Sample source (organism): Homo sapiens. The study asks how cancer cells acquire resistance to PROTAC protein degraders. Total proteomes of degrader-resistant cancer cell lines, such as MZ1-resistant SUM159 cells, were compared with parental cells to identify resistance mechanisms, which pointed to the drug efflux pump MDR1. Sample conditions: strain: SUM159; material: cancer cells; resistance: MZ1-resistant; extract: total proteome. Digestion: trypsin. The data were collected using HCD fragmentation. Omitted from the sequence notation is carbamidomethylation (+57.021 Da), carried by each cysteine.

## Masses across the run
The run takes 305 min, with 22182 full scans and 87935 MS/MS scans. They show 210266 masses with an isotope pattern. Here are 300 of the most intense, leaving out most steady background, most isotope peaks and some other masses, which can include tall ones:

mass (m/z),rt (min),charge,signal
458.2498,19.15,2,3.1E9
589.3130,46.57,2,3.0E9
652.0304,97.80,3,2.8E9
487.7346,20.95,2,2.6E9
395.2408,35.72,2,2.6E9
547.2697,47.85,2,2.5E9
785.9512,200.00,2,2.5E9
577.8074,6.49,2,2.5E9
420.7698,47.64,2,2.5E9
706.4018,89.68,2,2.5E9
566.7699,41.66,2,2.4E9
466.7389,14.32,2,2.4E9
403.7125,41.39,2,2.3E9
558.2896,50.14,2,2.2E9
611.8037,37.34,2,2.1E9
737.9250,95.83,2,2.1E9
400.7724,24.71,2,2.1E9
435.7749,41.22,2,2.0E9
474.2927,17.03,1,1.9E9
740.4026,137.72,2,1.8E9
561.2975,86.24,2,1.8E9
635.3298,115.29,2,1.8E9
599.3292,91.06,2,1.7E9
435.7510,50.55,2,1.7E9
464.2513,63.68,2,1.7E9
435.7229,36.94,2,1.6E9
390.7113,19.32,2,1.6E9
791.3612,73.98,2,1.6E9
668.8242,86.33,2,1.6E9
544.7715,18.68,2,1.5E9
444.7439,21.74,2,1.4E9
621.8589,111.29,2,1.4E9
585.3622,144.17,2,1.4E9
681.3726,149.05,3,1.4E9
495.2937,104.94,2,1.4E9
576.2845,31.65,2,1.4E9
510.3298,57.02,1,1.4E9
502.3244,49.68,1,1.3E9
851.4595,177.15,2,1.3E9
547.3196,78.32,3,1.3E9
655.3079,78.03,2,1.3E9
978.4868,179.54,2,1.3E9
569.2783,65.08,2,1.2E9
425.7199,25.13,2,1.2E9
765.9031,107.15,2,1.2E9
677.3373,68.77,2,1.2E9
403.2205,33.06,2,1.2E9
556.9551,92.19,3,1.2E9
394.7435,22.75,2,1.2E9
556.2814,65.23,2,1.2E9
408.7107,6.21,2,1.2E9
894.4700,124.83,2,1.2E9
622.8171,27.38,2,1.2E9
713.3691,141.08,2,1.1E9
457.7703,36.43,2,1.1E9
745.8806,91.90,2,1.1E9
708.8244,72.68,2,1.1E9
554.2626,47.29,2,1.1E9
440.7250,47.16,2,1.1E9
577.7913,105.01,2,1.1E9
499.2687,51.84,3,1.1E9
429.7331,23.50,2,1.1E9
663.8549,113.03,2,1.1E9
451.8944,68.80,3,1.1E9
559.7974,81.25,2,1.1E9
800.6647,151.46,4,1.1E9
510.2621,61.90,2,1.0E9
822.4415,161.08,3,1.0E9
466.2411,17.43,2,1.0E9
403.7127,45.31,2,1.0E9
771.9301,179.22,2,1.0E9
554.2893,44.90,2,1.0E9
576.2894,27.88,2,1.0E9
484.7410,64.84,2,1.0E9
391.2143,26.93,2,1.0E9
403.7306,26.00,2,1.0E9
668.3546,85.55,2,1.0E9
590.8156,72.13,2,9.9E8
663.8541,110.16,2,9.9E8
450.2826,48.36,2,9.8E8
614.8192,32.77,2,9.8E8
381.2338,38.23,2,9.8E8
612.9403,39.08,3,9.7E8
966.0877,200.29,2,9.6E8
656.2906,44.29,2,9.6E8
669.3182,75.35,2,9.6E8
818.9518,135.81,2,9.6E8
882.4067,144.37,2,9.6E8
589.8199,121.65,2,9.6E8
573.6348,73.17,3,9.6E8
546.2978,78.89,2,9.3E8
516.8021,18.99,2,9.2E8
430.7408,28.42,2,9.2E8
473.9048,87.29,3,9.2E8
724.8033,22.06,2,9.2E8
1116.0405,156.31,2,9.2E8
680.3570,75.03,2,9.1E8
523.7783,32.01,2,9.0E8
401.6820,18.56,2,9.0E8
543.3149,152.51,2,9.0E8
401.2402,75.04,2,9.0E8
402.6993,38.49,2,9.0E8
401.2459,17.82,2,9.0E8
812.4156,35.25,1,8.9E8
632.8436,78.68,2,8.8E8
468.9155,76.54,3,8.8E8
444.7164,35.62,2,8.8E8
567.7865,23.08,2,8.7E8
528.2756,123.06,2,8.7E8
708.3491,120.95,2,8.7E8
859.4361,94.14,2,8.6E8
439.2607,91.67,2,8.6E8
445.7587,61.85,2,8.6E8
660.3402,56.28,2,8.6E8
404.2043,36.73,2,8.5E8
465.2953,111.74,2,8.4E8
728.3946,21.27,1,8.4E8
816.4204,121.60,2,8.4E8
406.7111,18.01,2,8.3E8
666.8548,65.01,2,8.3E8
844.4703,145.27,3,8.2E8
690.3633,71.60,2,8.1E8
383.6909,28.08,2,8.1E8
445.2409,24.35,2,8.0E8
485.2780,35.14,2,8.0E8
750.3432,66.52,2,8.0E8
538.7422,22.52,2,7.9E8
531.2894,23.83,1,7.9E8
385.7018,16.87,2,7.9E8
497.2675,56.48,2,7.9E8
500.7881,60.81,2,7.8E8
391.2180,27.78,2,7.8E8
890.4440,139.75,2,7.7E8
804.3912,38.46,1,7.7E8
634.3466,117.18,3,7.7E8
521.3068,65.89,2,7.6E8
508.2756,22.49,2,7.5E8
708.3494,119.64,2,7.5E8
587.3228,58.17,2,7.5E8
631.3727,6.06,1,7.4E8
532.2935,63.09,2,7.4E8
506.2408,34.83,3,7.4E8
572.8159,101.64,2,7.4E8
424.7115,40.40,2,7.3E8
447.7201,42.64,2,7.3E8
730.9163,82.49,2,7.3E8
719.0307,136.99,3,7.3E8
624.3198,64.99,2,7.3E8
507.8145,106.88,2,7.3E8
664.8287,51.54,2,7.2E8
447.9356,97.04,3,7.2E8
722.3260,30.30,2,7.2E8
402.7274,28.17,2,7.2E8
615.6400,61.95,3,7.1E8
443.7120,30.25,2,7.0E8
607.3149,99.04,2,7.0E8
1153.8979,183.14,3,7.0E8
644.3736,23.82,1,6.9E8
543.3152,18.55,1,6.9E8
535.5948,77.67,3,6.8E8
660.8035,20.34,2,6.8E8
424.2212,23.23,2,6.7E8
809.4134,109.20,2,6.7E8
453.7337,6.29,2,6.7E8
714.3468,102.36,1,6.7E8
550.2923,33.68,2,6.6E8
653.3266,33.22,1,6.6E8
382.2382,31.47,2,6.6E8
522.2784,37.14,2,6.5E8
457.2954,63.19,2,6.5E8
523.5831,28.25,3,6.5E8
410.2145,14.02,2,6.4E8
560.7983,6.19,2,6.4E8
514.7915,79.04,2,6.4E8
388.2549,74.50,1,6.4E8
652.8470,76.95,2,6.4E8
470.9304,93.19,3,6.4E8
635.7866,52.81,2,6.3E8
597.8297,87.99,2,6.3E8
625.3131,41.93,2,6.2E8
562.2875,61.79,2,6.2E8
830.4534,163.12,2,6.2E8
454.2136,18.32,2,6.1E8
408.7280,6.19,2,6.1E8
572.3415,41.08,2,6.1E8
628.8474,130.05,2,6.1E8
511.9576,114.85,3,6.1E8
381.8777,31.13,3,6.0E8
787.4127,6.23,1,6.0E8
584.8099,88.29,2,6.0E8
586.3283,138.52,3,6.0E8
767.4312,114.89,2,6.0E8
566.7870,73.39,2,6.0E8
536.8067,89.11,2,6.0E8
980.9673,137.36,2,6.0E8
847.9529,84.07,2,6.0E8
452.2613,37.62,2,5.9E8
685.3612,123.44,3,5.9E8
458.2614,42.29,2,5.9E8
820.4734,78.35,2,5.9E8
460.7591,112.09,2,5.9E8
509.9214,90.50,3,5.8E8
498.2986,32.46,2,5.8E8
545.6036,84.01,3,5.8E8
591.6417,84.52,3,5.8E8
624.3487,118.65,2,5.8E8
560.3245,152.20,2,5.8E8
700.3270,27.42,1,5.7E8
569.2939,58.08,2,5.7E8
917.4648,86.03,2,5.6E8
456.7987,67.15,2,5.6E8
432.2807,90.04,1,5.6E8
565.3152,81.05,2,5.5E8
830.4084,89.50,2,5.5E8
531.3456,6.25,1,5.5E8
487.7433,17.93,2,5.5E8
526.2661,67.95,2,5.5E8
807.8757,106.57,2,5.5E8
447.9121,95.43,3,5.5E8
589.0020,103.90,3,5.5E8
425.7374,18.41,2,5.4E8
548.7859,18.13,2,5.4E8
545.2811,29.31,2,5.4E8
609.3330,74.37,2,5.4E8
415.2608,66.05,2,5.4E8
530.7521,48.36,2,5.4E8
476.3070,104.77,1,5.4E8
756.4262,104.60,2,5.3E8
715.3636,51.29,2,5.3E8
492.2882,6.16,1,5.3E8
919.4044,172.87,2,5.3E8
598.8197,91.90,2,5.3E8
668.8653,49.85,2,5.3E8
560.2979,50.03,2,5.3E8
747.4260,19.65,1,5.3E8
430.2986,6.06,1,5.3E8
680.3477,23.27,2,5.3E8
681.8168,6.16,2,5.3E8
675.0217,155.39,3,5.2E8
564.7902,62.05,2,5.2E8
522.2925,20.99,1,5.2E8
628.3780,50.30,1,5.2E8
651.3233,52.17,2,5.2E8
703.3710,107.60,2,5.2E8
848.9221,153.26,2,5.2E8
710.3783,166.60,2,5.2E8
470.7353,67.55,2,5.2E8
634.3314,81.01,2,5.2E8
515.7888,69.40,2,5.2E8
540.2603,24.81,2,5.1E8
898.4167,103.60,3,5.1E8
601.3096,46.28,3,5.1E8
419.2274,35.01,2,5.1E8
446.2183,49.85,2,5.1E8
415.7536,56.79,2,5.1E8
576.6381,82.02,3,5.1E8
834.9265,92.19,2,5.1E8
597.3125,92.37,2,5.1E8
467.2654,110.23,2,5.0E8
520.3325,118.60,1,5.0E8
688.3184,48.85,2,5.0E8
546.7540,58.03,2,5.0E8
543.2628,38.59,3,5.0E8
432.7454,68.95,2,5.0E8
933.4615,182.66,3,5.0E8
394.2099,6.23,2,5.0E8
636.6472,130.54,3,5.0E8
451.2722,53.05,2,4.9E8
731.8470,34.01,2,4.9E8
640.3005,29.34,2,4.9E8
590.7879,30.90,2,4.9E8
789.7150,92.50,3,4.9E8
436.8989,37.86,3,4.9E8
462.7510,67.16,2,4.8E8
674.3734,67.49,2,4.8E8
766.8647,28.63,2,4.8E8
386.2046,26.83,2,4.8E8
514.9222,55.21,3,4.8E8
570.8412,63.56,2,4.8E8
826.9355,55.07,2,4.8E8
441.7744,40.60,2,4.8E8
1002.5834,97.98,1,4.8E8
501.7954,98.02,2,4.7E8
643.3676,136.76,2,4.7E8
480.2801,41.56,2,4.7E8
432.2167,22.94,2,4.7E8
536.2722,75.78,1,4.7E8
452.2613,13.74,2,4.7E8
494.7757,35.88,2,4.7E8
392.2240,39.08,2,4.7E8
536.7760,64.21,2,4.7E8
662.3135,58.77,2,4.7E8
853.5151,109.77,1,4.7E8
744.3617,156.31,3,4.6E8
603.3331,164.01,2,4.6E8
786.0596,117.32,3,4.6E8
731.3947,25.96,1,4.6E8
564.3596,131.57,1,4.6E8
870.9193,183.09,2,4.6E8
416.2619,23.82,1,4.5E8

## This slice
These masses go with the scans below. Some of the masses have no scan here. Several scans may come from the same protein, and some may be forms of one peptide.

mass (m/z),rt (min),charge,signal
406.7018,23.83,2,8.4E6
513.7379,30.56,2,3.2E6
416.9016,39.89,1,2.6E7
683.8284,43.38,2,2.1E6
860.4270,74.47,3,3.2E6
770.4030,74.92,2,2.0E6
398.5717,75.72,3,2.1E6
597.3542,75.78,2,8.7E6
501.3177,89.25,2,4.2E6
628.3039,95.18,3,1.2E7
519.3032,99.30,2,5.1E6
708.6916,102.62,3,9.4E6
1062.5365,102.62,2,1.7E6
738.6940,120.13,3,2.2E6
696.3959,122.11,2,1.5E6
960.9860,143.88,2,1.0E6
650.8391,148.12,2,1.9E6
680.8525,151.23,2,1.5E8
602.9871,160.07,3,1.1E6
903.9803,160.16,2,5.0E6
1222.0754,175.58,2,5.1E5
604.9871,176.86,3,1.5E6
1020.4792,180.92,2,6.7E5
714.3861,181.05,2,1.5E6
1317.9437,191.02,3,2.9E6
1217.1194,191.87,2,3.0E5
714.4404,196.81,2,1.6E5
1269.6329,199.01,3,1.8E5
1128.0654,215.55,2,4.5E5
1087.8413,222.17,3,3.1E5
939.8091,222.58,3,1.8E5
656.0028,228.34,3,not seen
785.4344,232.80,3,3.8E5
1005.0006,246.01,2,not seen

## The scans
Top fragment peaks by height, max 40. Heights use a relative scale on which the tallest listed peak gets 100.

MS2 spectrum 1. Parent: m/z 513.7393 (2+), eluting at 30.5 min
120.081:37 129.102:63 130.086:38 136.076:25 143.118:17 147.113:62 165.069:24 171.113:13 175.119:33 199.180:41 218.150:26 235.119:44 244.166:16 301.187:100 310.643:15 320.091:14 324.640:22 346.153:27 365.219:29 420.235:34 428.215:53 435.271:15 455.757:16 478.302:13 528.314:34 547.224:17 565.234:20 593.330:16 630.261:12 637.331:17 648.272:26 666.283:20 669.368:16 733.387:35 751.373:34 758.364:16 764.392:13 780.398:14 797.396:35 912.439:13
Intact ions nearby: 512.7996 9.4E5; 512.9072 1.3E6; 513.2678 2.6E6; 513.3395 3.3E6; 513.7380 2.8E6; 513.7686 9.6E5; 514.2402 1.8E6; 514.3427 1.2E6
Shortlist:
- M(ox)QNSDFLR 90%
Source protein: PIH1 domain-containing protein 1 (PIH1D1, Q9NWS0)
Fragment matches:
- 120.081: imm(F)
- 175.119: y1
- 435.271: y3
- 637.331: y5
- 751.373: y6

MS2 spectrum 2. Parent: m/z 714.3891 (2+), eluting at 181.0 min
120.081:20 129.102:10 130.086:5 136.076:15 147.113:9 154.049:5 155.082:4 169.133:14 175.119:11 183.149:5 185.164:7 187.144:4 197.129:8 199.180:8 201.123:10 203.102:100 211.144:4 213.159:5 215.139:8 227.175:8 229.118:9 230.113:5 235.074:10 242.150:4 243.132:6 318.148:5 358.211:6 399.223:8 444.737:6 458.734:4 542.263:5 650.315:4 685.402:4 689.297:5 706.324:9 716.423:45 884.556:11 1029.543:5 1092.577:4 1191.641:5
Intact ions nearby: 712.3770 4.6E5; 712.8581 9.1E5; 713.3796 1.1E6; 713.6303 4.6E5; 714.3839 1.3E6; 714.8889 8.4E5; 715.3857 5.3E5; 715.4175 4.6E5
Shortlist:
- QLM(ox)VAM(ox)PLLPVPS 90%
Source protein: PIH1 domain-containing protein 1 (PIH1D1, Q9NWS0)
Fragment matches:
- 203.102: y2
- 242.150: b2
- 318.148: internal M(ox)VA
- 399.223: y4
- 542.263: b5-NH3
- 689.297: b6-NH3
- 706.324: b6
- 1029.543: b9

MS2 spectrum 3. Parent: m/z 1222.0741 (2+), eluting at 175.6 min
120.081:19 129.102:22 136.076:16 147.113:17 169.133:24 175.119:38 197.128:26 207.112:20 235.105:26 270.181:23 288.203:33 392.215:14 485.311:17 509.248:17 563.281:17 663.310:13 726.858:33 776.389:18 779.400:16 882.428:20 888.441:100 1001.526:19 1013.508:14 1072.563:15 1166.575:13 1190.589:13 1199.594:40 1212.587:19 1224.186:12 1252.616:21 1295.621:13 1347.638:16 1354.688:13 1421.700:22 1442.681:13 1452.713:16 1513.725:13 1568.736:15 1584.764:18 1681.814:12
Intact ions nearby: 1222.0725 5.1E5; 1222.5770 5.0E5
Shortlist:
- VDGETM(ox)IIM(ox)DSFALPVEGTETR 90%
Source protein: COP9 signalosome complex subunit 5 (COPS5, Q92905)
Fragment matches:
- 120.081: imm(F)
- 175.119: y1
- 563.281: y5
- 888.441: y8
- 1001.526: y9
- 1072.563: y10
- 1421.700: y13
- 1568.736: y14
- 1681.814: y15

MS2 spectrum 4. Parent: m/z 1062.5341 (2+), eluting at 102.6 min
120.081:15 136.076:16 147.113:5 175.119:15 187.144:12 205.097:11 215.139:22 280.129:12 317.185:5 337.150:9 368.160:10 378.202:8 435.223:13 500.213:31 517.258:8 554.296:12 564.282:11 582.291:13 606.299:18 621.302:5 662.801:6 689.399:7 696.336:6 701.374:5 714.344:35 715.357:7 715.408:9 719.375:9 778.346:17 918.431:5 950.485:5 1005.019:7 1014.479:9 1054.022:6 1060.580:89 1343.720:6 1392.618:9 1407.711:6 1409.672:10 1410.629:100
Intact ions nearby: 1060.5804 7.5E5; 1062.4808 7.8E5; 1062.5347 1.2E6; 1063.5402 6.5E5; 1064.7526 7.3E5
Shortlist:
- DVETLEAPEGRPDSGVPSLR 60%
Source protein: Immunity-related GTPase family Q protein (IRGQ, Q8WZA9), if the peptide is right
Fragment matches:
- 175.119: y1
- 715.408: y7
- 719.375: y14^2+
- 1005.019: y19^2+
- 1054.022: parent-NH3^2+
- 1392.618: b13-NH3

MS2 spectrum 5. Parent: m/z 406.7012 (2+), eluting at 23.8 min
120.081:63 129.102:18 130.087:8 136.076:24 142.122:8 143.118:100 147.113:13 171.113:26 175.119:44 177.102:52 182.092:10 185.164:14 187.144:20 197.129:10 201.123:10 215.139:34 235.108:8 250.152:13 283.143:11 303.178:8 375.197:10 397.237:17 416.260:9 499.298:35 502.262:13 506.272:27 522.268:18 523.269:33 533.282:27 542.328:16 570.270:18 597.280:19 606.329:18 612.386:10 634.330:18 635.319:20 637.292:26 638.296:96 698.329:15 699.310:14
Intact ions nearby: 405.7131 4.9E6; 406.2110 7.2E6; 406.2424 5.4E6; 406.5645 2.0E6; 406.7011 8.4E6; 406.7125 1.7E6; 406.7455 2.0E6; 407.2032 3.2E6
Shortlist:
- IEHSNGR 65%
Source protein: Suppressor of cytokine signaling 6 (SOCS6, O14544), if the peptide is right
Fragment matches:
- 175.119: y1
- 215.139: a2
- 570.270: y5
- 638.296: b6
- 699.310: y6

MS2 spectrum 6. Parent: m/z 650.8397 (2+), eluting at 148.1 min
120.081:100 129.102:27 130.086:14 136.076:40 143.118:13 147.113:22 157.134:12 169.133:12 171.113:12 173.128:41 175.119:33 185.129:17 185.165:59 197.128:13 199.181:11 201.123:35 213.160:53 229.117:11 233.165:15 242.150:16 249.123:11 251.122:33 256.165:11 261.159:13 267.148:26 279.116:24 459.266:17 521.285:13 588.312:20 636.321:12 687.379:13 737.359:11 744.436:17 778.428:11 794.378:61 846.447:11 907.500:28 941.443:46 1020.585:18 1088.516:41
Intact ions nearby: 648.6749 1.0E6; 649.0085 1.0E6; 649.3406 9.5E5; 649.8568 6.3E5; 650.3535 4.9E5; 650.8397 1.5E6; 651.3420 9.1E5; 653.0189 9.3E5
Shortlist:
- VLFFGTDQFAR 99%
Source protein: Methionyl-tRNA formyltransferase, mitochondrial (MTFMT, Q96DP5)
Fragment matches:
- 120.081: imm(F)
- 175.119: y1
- 185.165: a2
- 213.160: b2
- 233.165: internal LF-CO
- 261.159: internal LF
- 521.285: y4
- 737.359: y6
- 794.378: y7
- 941.443: y8
- 1088.516: y9

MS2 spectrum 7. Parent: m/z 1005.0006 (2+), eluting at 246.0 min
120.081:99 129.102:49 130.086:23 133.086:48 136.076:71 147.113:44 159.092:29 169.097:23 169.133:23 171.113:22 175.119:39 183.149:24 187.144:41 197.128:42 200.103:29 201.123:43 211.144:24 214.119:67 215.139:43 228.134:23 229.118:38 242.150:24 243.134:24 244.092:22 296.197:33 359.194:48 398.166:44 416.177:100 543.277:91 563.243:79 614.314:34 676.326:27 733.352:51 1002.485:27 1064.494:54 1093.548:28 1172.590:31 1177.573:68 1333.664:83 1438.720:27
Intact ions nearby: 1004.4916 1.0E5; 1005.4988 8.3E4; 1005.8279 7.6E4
Shortlist:
- (carb)-GLSDFLGVISDTFAPSPDK 90%
Source protein: BSD domain-containing protein 1 (BSDC1, Q9NW68)
Fragment matches:
- 120.081: imm(F)
- 129.102: y1-H2O
- 130.086: y1-NH3
- 147.113: y1
- 169.097: internal AP
- 171.113: internal LG
- 201.123: internal LS
- 214.119: b2
- 359.194: y3
- 398.166: b4-H2O
- 416.177: b4
- 543.277: y5
- 563.243: b5
- 614.314: y6
- 676.326: b6
- 733.352: b7
- 1064.494: y10
- 1177.573: y11
- 1333.664: y13

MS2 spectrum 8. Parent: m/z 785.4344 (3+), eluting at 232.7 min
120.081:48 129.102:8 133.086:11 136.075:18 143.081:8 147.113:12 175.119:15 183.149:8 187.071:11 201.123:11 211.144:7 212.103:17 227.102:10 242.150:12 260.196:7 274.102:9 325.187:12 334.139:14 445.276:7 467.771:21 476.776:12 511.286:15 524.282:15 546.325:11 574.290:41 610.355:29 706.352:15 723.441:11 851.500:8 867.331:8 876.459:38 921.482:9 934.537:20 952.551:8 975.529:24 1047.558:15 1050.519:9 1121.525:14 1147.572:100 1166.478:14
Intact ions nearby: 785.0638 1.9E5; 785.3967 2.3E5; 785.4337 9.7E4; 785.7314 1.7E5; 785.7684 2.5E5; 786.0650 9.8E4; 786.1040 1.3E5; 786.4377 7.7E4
Shortlist: unidentified

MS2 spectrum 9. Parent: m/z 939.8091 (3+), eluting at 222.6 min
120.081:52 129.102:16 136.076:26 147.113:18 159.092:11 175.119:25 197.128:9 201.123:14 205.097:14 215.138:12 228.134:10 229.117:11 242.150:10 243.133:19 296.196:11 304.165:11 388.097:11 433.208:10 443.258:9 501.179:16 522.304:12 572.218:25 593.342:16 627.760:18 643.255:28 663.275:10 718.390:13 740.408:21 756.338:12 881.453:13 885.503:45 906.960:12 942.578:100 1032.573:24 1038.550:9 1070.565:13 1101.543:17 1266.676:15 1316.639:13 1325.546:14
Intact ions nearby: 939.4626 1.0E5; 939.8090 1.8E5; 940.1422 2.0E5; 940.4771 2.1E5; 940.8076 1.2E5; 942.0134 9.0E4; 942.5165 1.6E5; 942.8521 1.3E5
Shortlist:
- TTIANM(ox)CPEYGAILSFFPVDNVTLK 60%
Source protein: Iron-responsive element-binding protein 2 (IREB2, P48200), if the peptide is right
Fragment matches:
- 120.081: imm(F)
- 129.102: y1-H2O
- 136.076: imm(Y)
- 147.113: y1
- 242.150: internal GAI
- 443.258: y8^2+
- 885.503: y8
- 1032.573: y9
- 1266.676: y11
- 1325.546: b12

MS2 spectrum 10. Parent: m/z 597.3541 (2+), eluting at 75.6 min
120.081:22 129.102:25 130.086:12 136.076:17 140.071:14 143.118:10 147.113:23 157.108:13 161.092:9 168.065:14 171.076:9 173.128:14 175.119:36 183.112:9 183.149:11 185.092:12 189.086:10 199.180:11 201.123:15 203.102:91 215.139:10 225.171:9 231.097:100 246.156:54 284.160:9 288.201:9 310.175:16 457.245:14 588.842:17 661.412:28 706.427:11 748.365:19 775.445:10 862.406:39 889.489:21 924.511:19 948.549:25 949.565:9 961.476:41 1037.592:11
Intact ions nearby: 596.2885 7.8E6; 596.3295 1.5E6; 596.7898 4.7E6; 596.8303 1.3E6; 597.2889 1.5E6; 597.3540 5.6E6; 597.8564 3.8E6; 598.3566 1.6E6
Shortlist:
- RIPIPELEAR 99%
Source protein: Mitochondrial-processing peptidase subunit beta (PMPCB, O75439)
Fragment matches:
- 157.108: y1-H2O
- 175.119: y1
- 246.156: y2
- 588.842: parent-NH3^2+
- 706.427: b6
- 924.511: y8
- 948.549: b8
- 1037.592: y9

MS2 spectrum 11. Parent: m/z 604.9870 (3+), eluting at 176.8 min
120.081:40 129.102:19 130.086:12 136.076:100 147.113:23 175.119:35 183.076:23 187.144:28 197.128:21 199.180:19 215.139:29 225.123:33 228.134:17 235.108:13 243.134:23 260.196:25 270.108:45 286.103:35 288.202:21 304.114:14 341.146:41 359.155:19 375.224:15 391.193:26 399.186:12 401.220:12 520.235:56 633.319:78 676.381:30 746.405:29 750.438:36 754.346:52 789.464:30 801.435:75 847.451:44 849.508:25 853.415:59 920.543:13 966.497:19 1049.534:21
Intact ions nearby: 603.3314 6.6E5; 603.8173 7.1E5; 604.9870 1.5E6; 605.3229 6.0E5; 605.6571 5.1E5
Shortlist:
- (carb)-GPVREGDVLTLLESER 65%
Source protein: Small ribosomal subunit protein eS28 (RPS28, P62857), if the peptide is right
Fragment matches:
- 175.119: y1
- 391.193: y3
- 520.235: y4
- 633.319: y5
- 746.405: y6
- 754.346: b7
- 847.451: y7
- 853.415: b8
- 966.497: b9
- 1049.534: b10-H2O

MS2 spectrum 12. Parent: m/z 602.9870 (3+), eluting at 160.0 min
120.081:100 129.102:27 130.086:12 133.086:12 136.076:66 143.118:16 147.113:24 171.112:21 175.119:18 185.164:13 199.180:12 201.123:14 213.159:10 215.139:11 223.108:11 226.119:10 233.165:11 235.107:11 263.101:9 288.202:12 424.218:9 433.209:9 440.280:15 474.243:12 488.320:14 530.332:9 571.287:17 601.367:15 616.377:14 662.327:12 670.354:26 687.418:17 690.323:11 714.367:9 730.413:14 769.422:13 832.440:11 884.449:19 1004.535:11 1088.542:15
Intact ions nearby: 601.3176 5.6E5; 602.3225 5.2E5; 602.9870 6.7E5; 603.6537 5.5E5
Shortlist:
- LGM(ox)PQFLSTEAQSLLR 99%
Source protein: Ribosomal protein S6 kinase alpha-1 (RPS6KA1, Q15418)
Fragment matches:
- 120.081: imm(F)
- 143.118: a2
- 171.112: b2
- 175.119: y1
- 288.202: y2
- 488.320: y4
- 616.377: y5
- 662.327: a6
- 687.418: y6
- 690.323: b6
- 1004.535: y9

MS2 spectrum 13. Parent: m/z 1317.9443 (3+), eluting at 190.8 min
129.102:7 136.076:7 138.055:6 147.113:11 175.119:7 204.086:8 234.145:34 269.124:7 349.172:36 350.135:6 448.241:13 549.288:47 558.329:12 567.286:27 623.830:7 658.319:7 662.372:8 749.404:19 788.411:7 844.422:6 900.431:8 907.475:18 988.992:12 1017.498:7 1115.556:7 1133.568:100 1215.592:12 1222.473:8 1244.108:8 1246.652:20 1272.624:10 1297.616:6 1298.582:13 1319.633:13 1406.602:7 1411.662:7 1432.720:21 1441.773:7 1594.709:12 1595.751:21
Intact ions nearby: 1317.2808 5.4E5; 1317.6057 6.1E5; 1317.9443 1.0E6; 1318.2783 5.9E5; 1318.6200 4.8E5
Shortlist:
- ELSTNAFQAFTSGNYDACLQHLACLQDINKDDYK picked at isotope +1 50%
- ELSTN(deam)AFQAFTSGNYDACLQHLACLQDINKDDYK 5%
Either deamidation, or the instrument picked a heavier isotope.
Source protein: Isoform 6 of CCR4-NOT transcription complex subunit 10 (CNOT10, Q9H9A5-6) (or a close relative), if the peptide is right
Fragment matches for the first candidate:
- 129.102: y1-H2O
- 136.076: imm(Y)
- 147.113: y1
- 1297.616: b12
- 1411.662: y11
- 1594.709: y27^2+
- 1595.751: y13

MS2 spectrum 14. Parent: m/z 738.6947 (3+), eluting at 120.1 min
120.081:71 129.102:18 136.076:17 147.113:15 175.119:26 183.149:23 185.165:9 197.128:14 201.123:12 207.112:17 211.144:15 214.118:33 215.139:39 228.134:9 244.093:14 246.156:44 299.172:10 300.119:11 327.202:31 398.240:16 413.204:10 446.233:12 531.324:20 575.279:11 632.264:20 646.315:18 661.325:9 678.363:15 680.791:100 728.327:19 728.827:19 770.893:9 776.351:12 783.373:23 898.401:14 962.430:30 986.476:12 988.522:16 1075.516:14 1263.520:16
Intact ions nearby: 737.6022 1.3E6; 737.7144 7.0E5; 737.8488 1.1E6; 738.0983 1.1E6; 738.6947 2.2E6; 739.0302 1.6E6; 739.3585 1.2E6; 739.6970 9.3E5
Shortlist:
- ELSENTPHLSDEALM(ox)GLSVR 90%
Source protein: Transcription factor MafF (MAFF, Q9ULX9)
Fragment matches:
- 175.119: y1
- 215.139: a2
- 531.324: y5
- 678.363: y6
- 770.893: y14^2+
- 962.430: b18-NH3^2+
- 986.476: y18^2+

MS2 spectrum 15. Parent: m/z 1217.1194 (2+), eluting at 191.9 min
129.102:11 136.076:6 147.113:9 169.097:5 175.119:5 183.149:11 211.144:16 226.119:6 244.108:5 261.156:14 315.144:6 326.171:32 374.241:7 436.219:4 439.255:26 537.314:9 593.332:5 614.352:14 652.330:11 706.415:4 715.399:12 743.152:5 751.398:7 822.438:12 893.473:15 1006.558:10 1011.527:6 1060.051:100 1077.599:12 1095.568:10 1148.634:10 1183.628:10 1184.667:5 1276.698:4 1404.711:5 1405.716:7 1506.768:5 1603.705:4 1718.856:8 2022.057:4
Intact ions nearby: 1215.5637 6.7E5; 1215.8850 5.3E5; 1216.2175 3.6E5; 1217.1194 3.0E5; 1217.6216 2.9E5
Shortlist:
- GWAPPGPSPSSGALDLLDTPAGLEK 90%
Source protein: Zinc finger MYM-type protein 3 (ZMYM3, Q14202)
Fragment matches:
- 129.102: y1-H2O
- 147.113: y1
- 226.119: internal PAG
- 244.108: b2
- 315.144: b3
- 436.219: internal PPGPS
- 614.352: y6
- 715.399: y7
- 1011.527: y21^2+
- 1060.051: y22^2+
- 1095.568: y23^2+
- 1718.856: b18
- 2022.057: y21

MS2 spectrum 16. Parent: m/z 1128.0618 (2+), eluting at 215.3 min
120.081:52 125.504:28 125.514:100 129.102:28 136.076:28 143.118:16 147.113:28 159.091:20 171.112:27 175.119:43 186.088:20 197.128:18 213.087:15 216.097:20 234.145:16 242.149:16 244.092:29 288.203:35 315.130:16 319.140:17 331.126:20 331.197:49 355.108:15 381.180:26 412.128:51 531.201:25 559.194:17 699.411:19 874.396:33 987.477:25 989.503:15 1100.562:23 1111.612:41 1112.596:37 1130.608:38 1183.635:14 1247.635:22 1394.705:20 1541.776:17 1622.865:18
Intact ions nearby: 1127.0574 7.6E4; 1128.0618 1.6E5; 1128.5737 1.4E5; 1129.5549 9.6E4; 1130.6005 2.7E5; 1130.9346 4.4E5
Shortlist:
- AVANETGAFFFLIN(-nh3)GPEIM(ox)SK 70%
Source protein: Transitional endoplasmic reticulum ATPase (VCP, P55072), if the peptide is right
Fragment matches:
- 120.081: imm(F)
- 129.102: y1-H2O
- 143.118: a2
- 147.113: y1
- 171.112: b2
- 234.145: y2
- 242.149: b3
- 315.130: internal ANE
- 381.180: y3
- 874.396: y8
- 987.477: y9
- 1100.562: y10
- 1183.635: y11-CH4SO
- 1247.635: y11
- 1394.705: y12
- 1541.776: y13

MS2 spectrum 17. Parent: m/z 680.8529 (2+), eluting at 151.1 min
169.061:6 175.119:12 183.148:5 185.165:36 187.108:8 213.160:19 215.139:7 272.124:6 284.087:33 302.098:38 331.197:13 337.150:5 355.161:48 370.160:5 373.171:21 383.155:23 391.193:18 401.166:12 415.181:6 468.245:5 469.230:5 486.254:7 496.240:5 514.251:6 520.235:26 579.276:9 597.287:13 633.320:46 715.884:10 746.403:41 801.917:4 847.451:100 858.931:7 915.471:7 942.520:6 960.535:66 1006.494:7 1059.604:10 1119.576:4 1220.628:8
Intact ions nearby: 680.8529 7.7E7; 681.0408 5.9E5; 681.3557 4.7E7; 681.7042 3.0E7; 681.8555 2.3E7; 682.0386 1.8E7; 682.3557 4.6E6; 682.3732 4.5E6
Shortlist:
- EGDVLTLLESER 99%
Source protein: Small ribosomal subunit protein eS28 (RPS28, P62857)
Fragment matches:
- 169.061: b2-H2O
- 175.119: y1
- 185.165: internal VL-CO
- 213.160: internal VL
- 215.139: internal LT
- 272.124: internal GDV
- 284.087: b3-H2O
- 302.098: b3
- 373.171: a4
- 383.155: b4-H2O
- 391.193: y3
- 401.166: b4
- 486.254: a5
- 496.240: b5-H2O
- 514.251: b5
- 520.235: y4
- 597.287: b6-H2O
- 633.320: y5
- 746.403: y6
- 847.451: y7
- 942.520: y8-H2O
- 960.535: y8
- 1059.604: y9

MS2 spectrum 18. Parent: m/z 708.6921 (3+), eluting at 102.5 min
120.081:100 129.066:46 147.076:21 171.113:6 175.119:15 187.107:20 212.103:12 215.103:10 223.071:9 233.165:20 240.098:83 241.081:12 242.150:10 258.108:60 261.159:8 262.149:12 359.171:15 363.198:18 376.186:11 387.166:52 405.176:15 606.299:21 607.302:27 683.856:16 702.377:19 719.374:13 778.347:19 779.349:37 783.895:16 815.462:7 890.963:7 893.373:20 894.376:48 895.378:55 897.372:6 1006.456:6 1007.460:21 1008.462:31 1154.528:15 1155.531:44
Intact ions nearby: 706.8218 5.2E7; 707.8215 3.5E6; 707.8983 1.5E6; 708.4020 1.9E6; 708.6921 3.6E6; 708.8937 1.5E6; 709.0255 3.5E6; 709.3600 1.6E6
Shortlist:
- DVETLEAPEGRPDSGVPSLR 90%
Source protein: Immunity-related GTPase family Q protein (IRGQ, Q8WZA9)
Fragment matches:
- 175.119: y1
- 187.107: a2
- 215.103: b2
- 683.856: y13^2+
- 719.374: y14^2+
- 783.895: y15^2+
- 890.963: y17^2+

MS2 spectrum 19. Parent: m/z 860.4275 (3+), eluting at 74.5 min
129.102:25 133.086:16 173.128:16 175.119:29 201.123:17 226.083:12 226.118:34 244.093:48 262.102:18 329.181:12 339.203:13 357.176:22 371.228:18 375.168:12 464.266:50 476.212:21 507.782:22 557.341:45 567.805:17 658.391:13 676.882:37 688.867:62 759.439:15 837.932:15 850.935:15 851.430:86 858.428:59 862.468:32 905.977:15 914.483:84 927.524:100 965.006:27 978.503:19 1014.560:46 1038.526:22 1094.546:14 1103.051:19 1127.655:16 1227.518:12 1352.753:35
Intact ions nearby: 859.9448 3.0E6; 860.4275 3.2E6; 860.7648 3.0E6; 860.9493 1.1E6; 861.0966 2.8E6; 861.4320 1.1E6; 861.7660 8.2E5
Shortlist:
- SSSLEM(ox)TPYNTPQLSPATTPANKK 99%
Source protein: GTPase-activating protein and VPS9 domain-containing protein 1 (GAPVD1, Q14C86)
Fragment matches:
- 129.102: y1-H2O
- 173.128: internal SL-CO
- 201.123: internal SL
- 226.118: internal PQ
- 244.093: b3-H2O
- 262.102: b3
- 329.181: internal QLS
- 339.203: internal PQL
- 357.176: b4-H2O
- 375.168: internal PYN
- 464.266: y9^2+
- 476.212: internal TPYN
- 507.782: y10^2+
- 557.341: y5
- 658.391: y6
- 676.882: y13^2+
- 759.439: y7
- 905.977: y17-NH3^2+
- 914.483: y17^2+
- 927.524: y9
- 965.006: y18^2+
- 1014.560: y10
- 1038.526: y19^2+
- 1094.546: y20-NH3^2+
- 1103.051: y20^2+
- 1127.655: y11
- 1227.518: b11
- 1352.753: y13

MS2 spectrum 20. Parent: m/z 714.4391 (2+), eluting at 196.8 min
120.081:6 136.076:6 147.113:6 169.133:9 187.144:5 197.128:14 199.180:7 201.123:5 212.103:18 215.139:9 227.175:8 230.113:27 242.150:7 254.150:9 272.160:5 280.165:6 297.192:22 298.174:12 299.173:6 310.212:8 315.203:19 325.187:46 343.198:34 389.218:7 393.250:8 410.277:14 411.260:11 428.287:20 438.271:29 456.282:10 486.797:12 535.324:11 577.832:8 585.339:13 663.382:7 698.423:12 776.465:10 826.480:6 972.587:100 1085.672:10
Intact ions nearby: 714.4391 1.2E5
Shortlist:
- AGTLLPVIQFLQK 99%
Source protein: Periodic tryptophan protein 2 homolog (PWP2, Q15269)
Fragment matches:
- 120.081: imm(F)
- 147.113: y1
- 169.133: internal PV-CO
- 187.144: internal TL-CO
- 197.128: internal PV
- 199.180: internal LL-CO
- 212.103: b3-H2O
- 215.139: internal TL
- 227.175: internal LL
- 230.113: b3
- 242.150: internal IQ
- 254.150: internal GTL-H2O
- 272.160: internal GTL
- 310.212: internal LPV
- 315.203: a4
- 325.187: b4-H2O
- 343.198: b4
- 389.218: internal IQF
- 428.287: a5
- 438.271: y7^2+
- 456.282: b5
- 486.797: y8^2+
- 535.324: y4
- 585.339: internal PVIQF
- 663.382: y5
- 698.423: internal PVIQFL
- 776.465: y6
- 972.587: y8
- 1085.672: y9

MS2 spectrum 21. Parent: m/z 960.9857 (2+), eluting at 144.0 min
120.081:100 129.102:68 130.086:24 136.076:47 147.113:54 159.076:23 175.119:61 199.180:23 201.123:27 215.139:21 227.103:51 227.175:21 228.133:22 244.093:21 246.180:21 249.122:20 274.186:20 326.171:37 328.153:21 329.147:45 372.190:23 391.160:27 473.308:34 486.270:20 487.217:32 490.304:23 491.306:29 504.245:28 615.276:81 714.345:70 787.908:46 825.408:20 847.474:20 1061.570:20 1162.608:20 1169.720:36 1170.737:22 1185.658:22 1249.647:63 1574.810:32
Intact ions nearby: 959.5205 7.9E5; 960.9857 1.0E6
Shortlist:
- TGSTPEVSTVDAM(ox)LDLIR 90%
Source protein: Excitatory amino acid transporter 3 (SLC1A1, P43005)
Fragment matches:
- 159.076: b2
- 175.119: y1
- 326.171: internal PEV
- 328.153: internal TPE
- 329.147: b4-H2O
- 787.908: y14^2+
- 847.474: y7
- 1061.570: y9
- 1162.608: y10
- 1249.647: y11
- 1574.810: y14

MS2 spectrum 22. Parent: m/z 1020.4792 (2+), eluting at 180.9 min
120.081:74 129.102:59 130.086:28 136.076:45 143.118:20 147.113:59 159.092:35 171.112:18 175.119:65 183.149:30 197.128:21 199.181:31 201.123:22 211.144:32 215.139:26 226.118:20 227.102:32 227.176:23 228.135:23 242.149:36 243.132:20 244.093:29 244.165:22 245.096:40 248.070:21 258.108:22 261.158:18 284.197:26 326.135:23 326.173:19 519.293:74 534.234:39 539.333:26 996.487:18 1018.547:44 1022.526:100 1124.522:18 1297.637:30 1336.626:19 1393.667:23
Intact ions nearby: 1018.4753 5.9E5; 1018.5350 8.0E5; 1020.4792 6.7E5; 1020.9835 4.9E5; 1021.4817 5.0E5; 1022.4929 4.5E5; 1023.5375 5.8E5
Shortlist:
- SCIAESPLWYSVIPM(ox)DR 70%
- VAGRLQNCCRAAANYCR 5%
Another sequence also explains some of the peaks.
Source protein: Zinc finger MYM-type protein 3 (ZMYM3, Q14202), if the peptide is right
Fragment matches for the first candidate:
- 136.076: imm(Y)
- 159.092: imm(W)
- 175.119: y1
- 248.070: b2
- 534.234: y4
- 996.487: y8

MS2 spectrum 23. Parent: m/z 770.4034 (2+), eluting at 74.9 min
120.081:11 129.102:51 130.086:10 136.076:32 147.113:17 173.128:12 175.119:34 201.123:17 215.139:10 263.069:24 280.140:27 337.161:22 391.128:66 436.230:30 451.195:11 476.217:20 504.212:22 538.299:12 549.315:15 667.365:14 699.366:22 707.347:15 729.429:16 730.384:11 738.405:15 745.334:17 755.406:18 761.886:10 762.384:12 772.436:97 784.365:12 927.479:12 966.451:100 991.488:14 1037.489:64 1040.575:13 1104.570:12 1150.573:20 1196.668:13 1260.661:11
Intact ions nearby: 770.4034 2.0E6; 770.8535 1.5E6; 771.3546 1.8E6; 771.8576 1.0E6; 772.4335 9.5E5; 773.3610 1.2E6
Shortlist:
- AAHGVLLQALDEM(ox)R 99%
Source protein: Immunity-related GTPase family Q protein (IRGQ, Q8WZA9)
Fragment matches:
- 175.119: y1
- 280.140: b3
- 337.161: b4
- 436.230: b5
- 451.195: y3
- 549.315: b6
- 667.365: y12-CH4SO^2+
- 699.366: y12^2+
- 738.405: parent-CH4SO^2+
- 761.886: parent-NH3^2+
- 762.384: parent-NH3^2+ iso1
- 991.488: y8
- 1040.575: y9-CH4SO
- 1104.570: y9
- 1196.668: y11-CH4SO
- 1260.661: y11

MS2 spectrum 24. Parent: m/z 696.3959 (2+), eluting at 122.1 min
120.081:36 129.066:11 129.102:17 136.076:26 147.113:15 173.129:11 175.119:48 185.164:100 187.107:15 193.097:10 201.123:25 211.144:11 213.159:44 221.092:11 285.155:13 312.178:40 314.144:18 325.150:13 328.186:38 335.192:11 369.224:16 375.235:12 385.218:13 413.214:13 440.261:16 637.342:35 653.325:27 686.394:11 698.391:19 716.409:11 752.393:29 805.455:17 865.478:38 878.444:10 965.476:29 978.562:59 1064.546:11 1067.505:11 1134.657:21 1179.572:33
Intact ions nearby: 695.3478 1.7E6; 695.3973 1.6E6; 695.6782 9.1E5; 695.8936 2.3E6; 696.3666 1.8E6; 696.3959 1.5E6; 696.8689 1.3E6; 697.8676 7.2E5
Shortlist:
- GAQGVILVYDVTR picked at isotope +1 90%
Fragment matches:
- 129.066: b2
- 136.076: imm(Y)
- 175.119: y1
- 285.155: internal QGV
- 314.144: b4
- 375.235: y3
- 385.218: a5
- 413.214: b5
- 653.325: y5
- 752.393: y6
- 865.478: y7
- 978.562: y8
- 1134.657: y10

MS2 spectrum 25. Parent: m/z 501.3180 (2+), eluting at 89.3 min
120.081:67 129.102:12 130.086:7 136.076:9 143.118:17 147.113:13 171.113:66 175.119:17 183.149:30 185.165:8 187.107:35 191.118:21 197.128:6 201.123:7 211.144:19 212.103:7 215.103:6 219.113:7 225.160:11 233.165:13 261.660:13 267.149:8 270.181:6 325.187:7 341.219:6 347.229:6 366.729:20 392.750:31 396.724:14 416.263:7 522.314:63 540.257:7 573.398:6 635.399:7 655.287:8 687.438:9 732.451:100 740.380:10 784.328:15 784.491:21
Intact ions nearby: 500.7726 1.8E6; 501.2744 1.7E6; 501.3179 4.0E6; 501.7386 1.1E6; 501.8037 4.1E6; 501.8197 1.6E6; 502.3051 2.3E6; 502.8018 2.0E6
Shortlist: no reliable match

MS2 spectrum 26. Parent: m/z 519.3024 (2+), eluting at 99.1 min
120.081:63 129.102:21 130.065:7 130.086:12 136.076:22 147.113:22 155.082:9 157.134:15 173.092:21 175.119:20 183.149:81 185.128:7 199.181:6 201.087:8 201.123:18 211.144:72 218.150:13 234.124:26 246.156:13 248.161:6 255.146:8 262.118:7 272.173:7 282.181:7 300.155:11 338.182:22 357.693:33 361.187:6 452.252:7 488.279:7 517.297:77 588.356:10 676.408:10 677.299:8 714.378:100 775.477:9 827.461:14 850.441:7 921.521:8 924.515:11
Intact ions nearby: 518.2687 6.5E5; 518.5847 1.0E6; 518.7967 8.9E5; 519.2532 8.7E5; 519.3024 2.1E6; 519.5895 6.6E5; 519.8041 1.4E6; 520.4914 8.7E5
Relative to scan 10, the neutral mass is about 156.10 Da lighter. Shared peaks include scan 10's y1, y2 and y8.
Shortlist:
- IPIPELEAR 99%
Source protein: Mitochondrial-processing peptidase subunit beta (PMPCB, O75439)
Fragment matches:
- 173.092: internal EA-CO
- 175.119: y1
- 183.149: a2
- 201.087: internal EA
- 211.144: b2
- 246.156: y2
- 357.693: y6^2+
- 488.279: y4
- 714.378: y6
- 827.461: y7
- 924.515: y8

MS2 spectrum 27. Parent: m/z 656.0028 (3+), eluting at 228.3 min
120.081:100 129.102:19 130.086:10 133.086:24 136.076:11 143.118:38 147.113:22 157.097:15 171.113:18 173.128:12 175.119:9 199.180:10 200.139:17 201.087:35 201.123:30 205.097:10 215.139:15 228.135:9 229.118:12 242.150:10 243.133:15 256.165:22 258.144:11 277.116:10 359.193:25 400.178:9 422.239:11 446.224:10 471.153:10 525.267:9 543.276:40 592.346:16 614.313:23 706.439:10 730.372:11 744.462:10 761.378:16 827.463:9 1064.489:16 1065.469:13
Against scan 7, the neutral mass is about 43.00 Da lighter. The peaks in common include scan 7's y1, y3, y5, y6 and y10. Shifted by that mass: that scan's b2 to 171.113.
Shortlist:
- GLSDFLGVISDTFAPSPDK 99%
Source protein: BSD domain-containing protein 1 (BSDC1, Q9NW68)
Fragment matches:
- 120.081: imm(F)
- 129.102: y1-H2O
- 130.086: y1-NH3
- 143.118: a2
- 147.113: y1
- 157.097: internal GV
- 171.113: b2
- 173.128: internal LS-CO
- 201.123: internal LS
- 258.144: b3
- 359.193: y3
- 446.224: y4
- 525.267: y5-H2O
- 543.276: y5
- 614.313: y6
- 761.378: y7
- 1064.489: y10

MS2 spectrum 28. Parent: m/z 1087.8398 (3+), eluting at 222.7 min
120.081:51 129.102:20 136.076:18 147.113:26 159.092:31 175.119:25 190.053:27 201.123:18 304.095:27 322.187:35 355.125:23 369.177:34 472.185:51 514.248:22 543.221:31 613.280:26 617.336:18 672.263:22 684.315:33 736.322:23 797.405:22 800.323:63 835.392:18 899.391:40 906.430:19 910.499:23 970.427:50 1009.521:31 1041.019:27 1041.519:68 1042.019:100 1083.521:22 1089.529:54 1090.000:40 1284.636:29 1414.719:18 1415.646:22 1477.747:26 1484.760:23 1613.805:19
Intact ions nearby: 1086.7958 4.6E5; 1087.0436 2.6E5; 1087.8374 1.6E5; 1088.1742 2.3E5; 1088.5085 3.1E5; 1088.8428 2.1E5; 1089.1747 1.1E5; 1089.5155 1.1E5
Shortlist:
- KM(ox)DLIDLEDETIDAEVMNSLAVTM(ox)DDFR 90%
Source protein: Transitional endoplasmic reticulum ATPase (VCP, P55072)
Fragment matches:
- 120.081: imm(F)
- 175.119: y1
- 322.187: y2
- 617.336: b5
- 800.323: y6
- 835.392: y7-CH4SO
- 899.391: y7
- 906.430: y8-CH4SO
- 970.427: y8
- 1083.521: y9
- 1089.529: b9
- 1090.000: b19^2+
- 1415.646: y12

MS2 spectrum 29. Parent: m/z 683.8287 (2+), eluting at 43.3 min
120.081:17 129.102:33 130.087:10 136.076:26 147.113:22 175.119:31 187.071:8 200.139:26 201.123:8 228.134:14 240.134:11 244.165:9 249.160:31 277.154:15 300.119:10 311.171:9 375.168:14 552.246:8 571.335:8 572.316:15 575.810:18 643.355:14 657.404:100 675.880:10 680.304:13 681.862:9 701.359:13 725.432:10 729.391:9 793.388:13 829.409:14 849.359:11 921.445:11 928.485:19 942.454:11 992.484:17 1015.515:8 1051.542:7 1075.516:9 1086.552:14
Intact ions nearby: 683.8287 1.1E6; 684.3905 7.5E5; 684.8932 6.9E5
Shortlist:
- NLM(ox)AQLQETM(ox)R 99%
Source protein: GTPase-activating protein and VPS9 domain-containing protein 1 (GAPVD1, Q14C86)
Fragment matches:
- 175.119: y1
- 200.139: a2
- 228.134: b2
- 311.171: b3-CH4SO
- 375.168: b3
- 552.246: y4
- 680.304: y5
- 729.391: y6-CH4SO
- 793.388: y6
- 921.445: y7
- 928.485: y8-CH4SO
- 992.484: y8
- 1075.516: y9-CH4SO

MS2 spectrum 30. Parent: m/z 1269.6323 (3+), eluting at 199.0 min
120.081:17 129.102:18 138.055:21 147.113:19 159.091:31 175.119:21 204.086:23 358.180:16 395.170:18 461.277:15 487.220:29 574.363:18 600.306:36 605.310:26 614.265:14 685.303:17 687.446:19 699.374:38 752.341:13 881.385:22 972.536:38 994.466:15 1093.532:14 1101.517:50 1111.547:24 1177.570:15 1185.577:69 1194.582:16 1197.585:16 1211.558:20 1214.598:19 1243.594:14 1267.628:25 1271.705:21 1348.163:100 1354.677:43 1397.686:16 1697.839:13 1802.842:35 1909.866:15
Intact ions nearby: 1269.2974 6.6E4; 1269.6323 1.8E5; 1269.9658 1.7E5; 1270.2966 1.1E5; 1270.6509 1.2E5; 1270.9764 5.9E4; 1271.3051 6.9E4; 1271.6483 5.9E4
Shortlist:
- EPWPLM(ox)ELVPLDPENGQTSGEEAGLQPSKDEGVLK picked at isotope +1 60%
Source protein: Ribosomal protein S6 kinase alpha-1 (RPS6KA1, Q15418), if the peptide is right
Fragment matches:
- 129.102: y1-H2O
- 147.113: y1
- 159.091: imm(W)
- 358.180: internal PLM(ox)
- 395.170: b3-H2O
- 487.220: internal PLM(ox)E
- 600.306: internal PLM(ox)EL
- 605.310: b5-H2O
- 699.374: internal PLM(ox)ELV
- 752.341: b6-H2O
- 881.385: b7-H2O
- 972.536: y9
- 994.466: b8-H2O
- 1093.532: b9-H2O
- 1111.547: b9
- 1185.577: y23^2+
- 1348.163: y26^2+
- 1397.686: y27^2+

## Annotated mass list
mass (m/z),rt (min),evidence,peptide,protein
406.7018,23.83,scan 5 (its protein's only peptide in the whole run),IEHSNGR (uncertain),"SOCS6, if the peptide is right (rests on one peptide)"
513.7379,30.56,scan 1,M(ox)QNSDFLR,PIH1D1
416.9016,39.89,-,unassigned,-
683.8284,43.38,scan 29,NLM(ox)AQLQETM(ox)R,GAPVD1
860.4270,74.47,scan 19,SSSLEM(ox)TPYNTPQLSPATTPANKK,GAPVD1
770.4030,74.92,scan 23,AAHGVLLQALDEM(ox)R,IRGQ
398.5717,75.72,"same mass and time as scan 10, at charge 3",RIPIPELEAR,PMPCB
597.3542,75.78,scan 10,RIPIPELEAR,PMPCB
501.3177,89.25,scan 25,unassigned,-
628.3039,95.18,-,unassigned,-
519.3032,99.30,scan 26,IPIPELEAR,PMPCB
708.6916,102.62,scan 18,DVETLEAPEGRPDSGVPSLR,IRGQ
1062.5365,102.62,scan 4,DVETLEAPEGRPDSGVPSLR (uncertain),"IRGQ, if the peptide is right"
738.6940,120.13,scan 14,ELSENTPHLSDEALM(ox)GLSVR,MAFF
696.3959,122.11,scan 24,GAQGVILVYDVTR picked at isotope +1,-
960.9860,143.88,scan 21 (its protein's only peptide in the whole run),TGSTPEVSTVDAM(ox)LDLIR,SLC1A1 (rests on one peptide)
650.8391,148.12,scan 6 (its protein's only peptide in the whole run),VLFFGTDQFAR,MTFMT (rests on one peptide)
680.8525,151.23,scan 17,EGDVLTLLESER,RPS28
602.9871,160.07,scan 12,LGM(ox)PQFLSTEAQSLLR,RPS6KA1
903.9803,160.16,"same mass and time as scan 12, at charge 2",LGM(ox)PQFLSTEAQSLLR,RPS6KA1
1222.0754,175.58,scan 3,VDGETM(ox)IIM(ox)DSFALPVEGTETR,COPS5
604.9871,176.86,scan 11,(carb)-GPVREGDVLTLLESER (uncertain),"RPS28, if the peptide is right"
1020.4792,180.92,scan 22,SCIAESPLWYSVIPM(ox)DR (uncertain),"ZMYM3, if the peptide is right"
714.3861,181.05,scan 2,QLM(ox)VAM(ox)PLLPVPS,PIH1D1
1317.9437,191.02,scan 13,ELSTNAFQAFTSGNYDACLQHLACLQDINKDDYK picked at isotope +1 (uncertain),"CNOT10 (or a close relative), if the peptide is right"
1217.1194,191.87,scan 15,GWAPPGPSPSSGALDLLDTPAGLEK,ZMYM3
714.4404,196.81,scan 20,AGTLLPVIQFLQK,PWP2
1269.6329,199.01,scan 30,EPWPLM(ox)ELVPLDPENGQTSGEEAGLQPSKDEGVLK picked at isotope +1 (uncertain),"RPS6KA1, if the peptide is right"
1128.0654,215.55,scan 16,AVANETGAFFFLIN(-nh3)GPEIM(ox)SK (uncertain),"VCP, if the peptide is right"
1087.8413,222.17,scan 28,KM(ox)DLIDLEDETIDAEVMNSLAVTM(ox)DDFR,VCP
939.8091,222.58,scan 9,TTIANM(ox)CPEYGAILSFFPVDNVTLK (uncertain),"IREB2, if the peptide is right"
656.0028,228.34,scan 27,GLSDFLGVISDTFAPSPDK,BSDC1
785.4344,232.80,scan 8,unassigned,-
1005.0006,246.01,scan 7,(carb)-GLSDFLGVISDTFAPSPDK,BSDC1

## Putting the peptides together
- Scans 1 and 2: 2 peptides of PIH1 domain-containing protein 1 (PIH1D1, Q9NWS0). These scans cover residues 132-139 and 278-290 of its 290 residues.
- Scans 10 and 26: 2 peptides of Mitochondrial-processing peptidase subunit beta (PMPCB, O75439). These scans cover residues 432-441 of its 489 residues.
- Scans 18 and 23: 2 peptides of Immunity-related GTPase family Q protein (IRGQ, Q8WZA9). These scans cover residues 31-50 and 596-609 of its 623 residues. Scan 4 may belong here too.
- Scans 19 and 29: 2 peptides of GTPase-activating protein and VPS9 domain-containing protein 1 (GAPVD1, Q14C86). These scans cover residues 452-475 and 1176-1186 of its 1478 residues.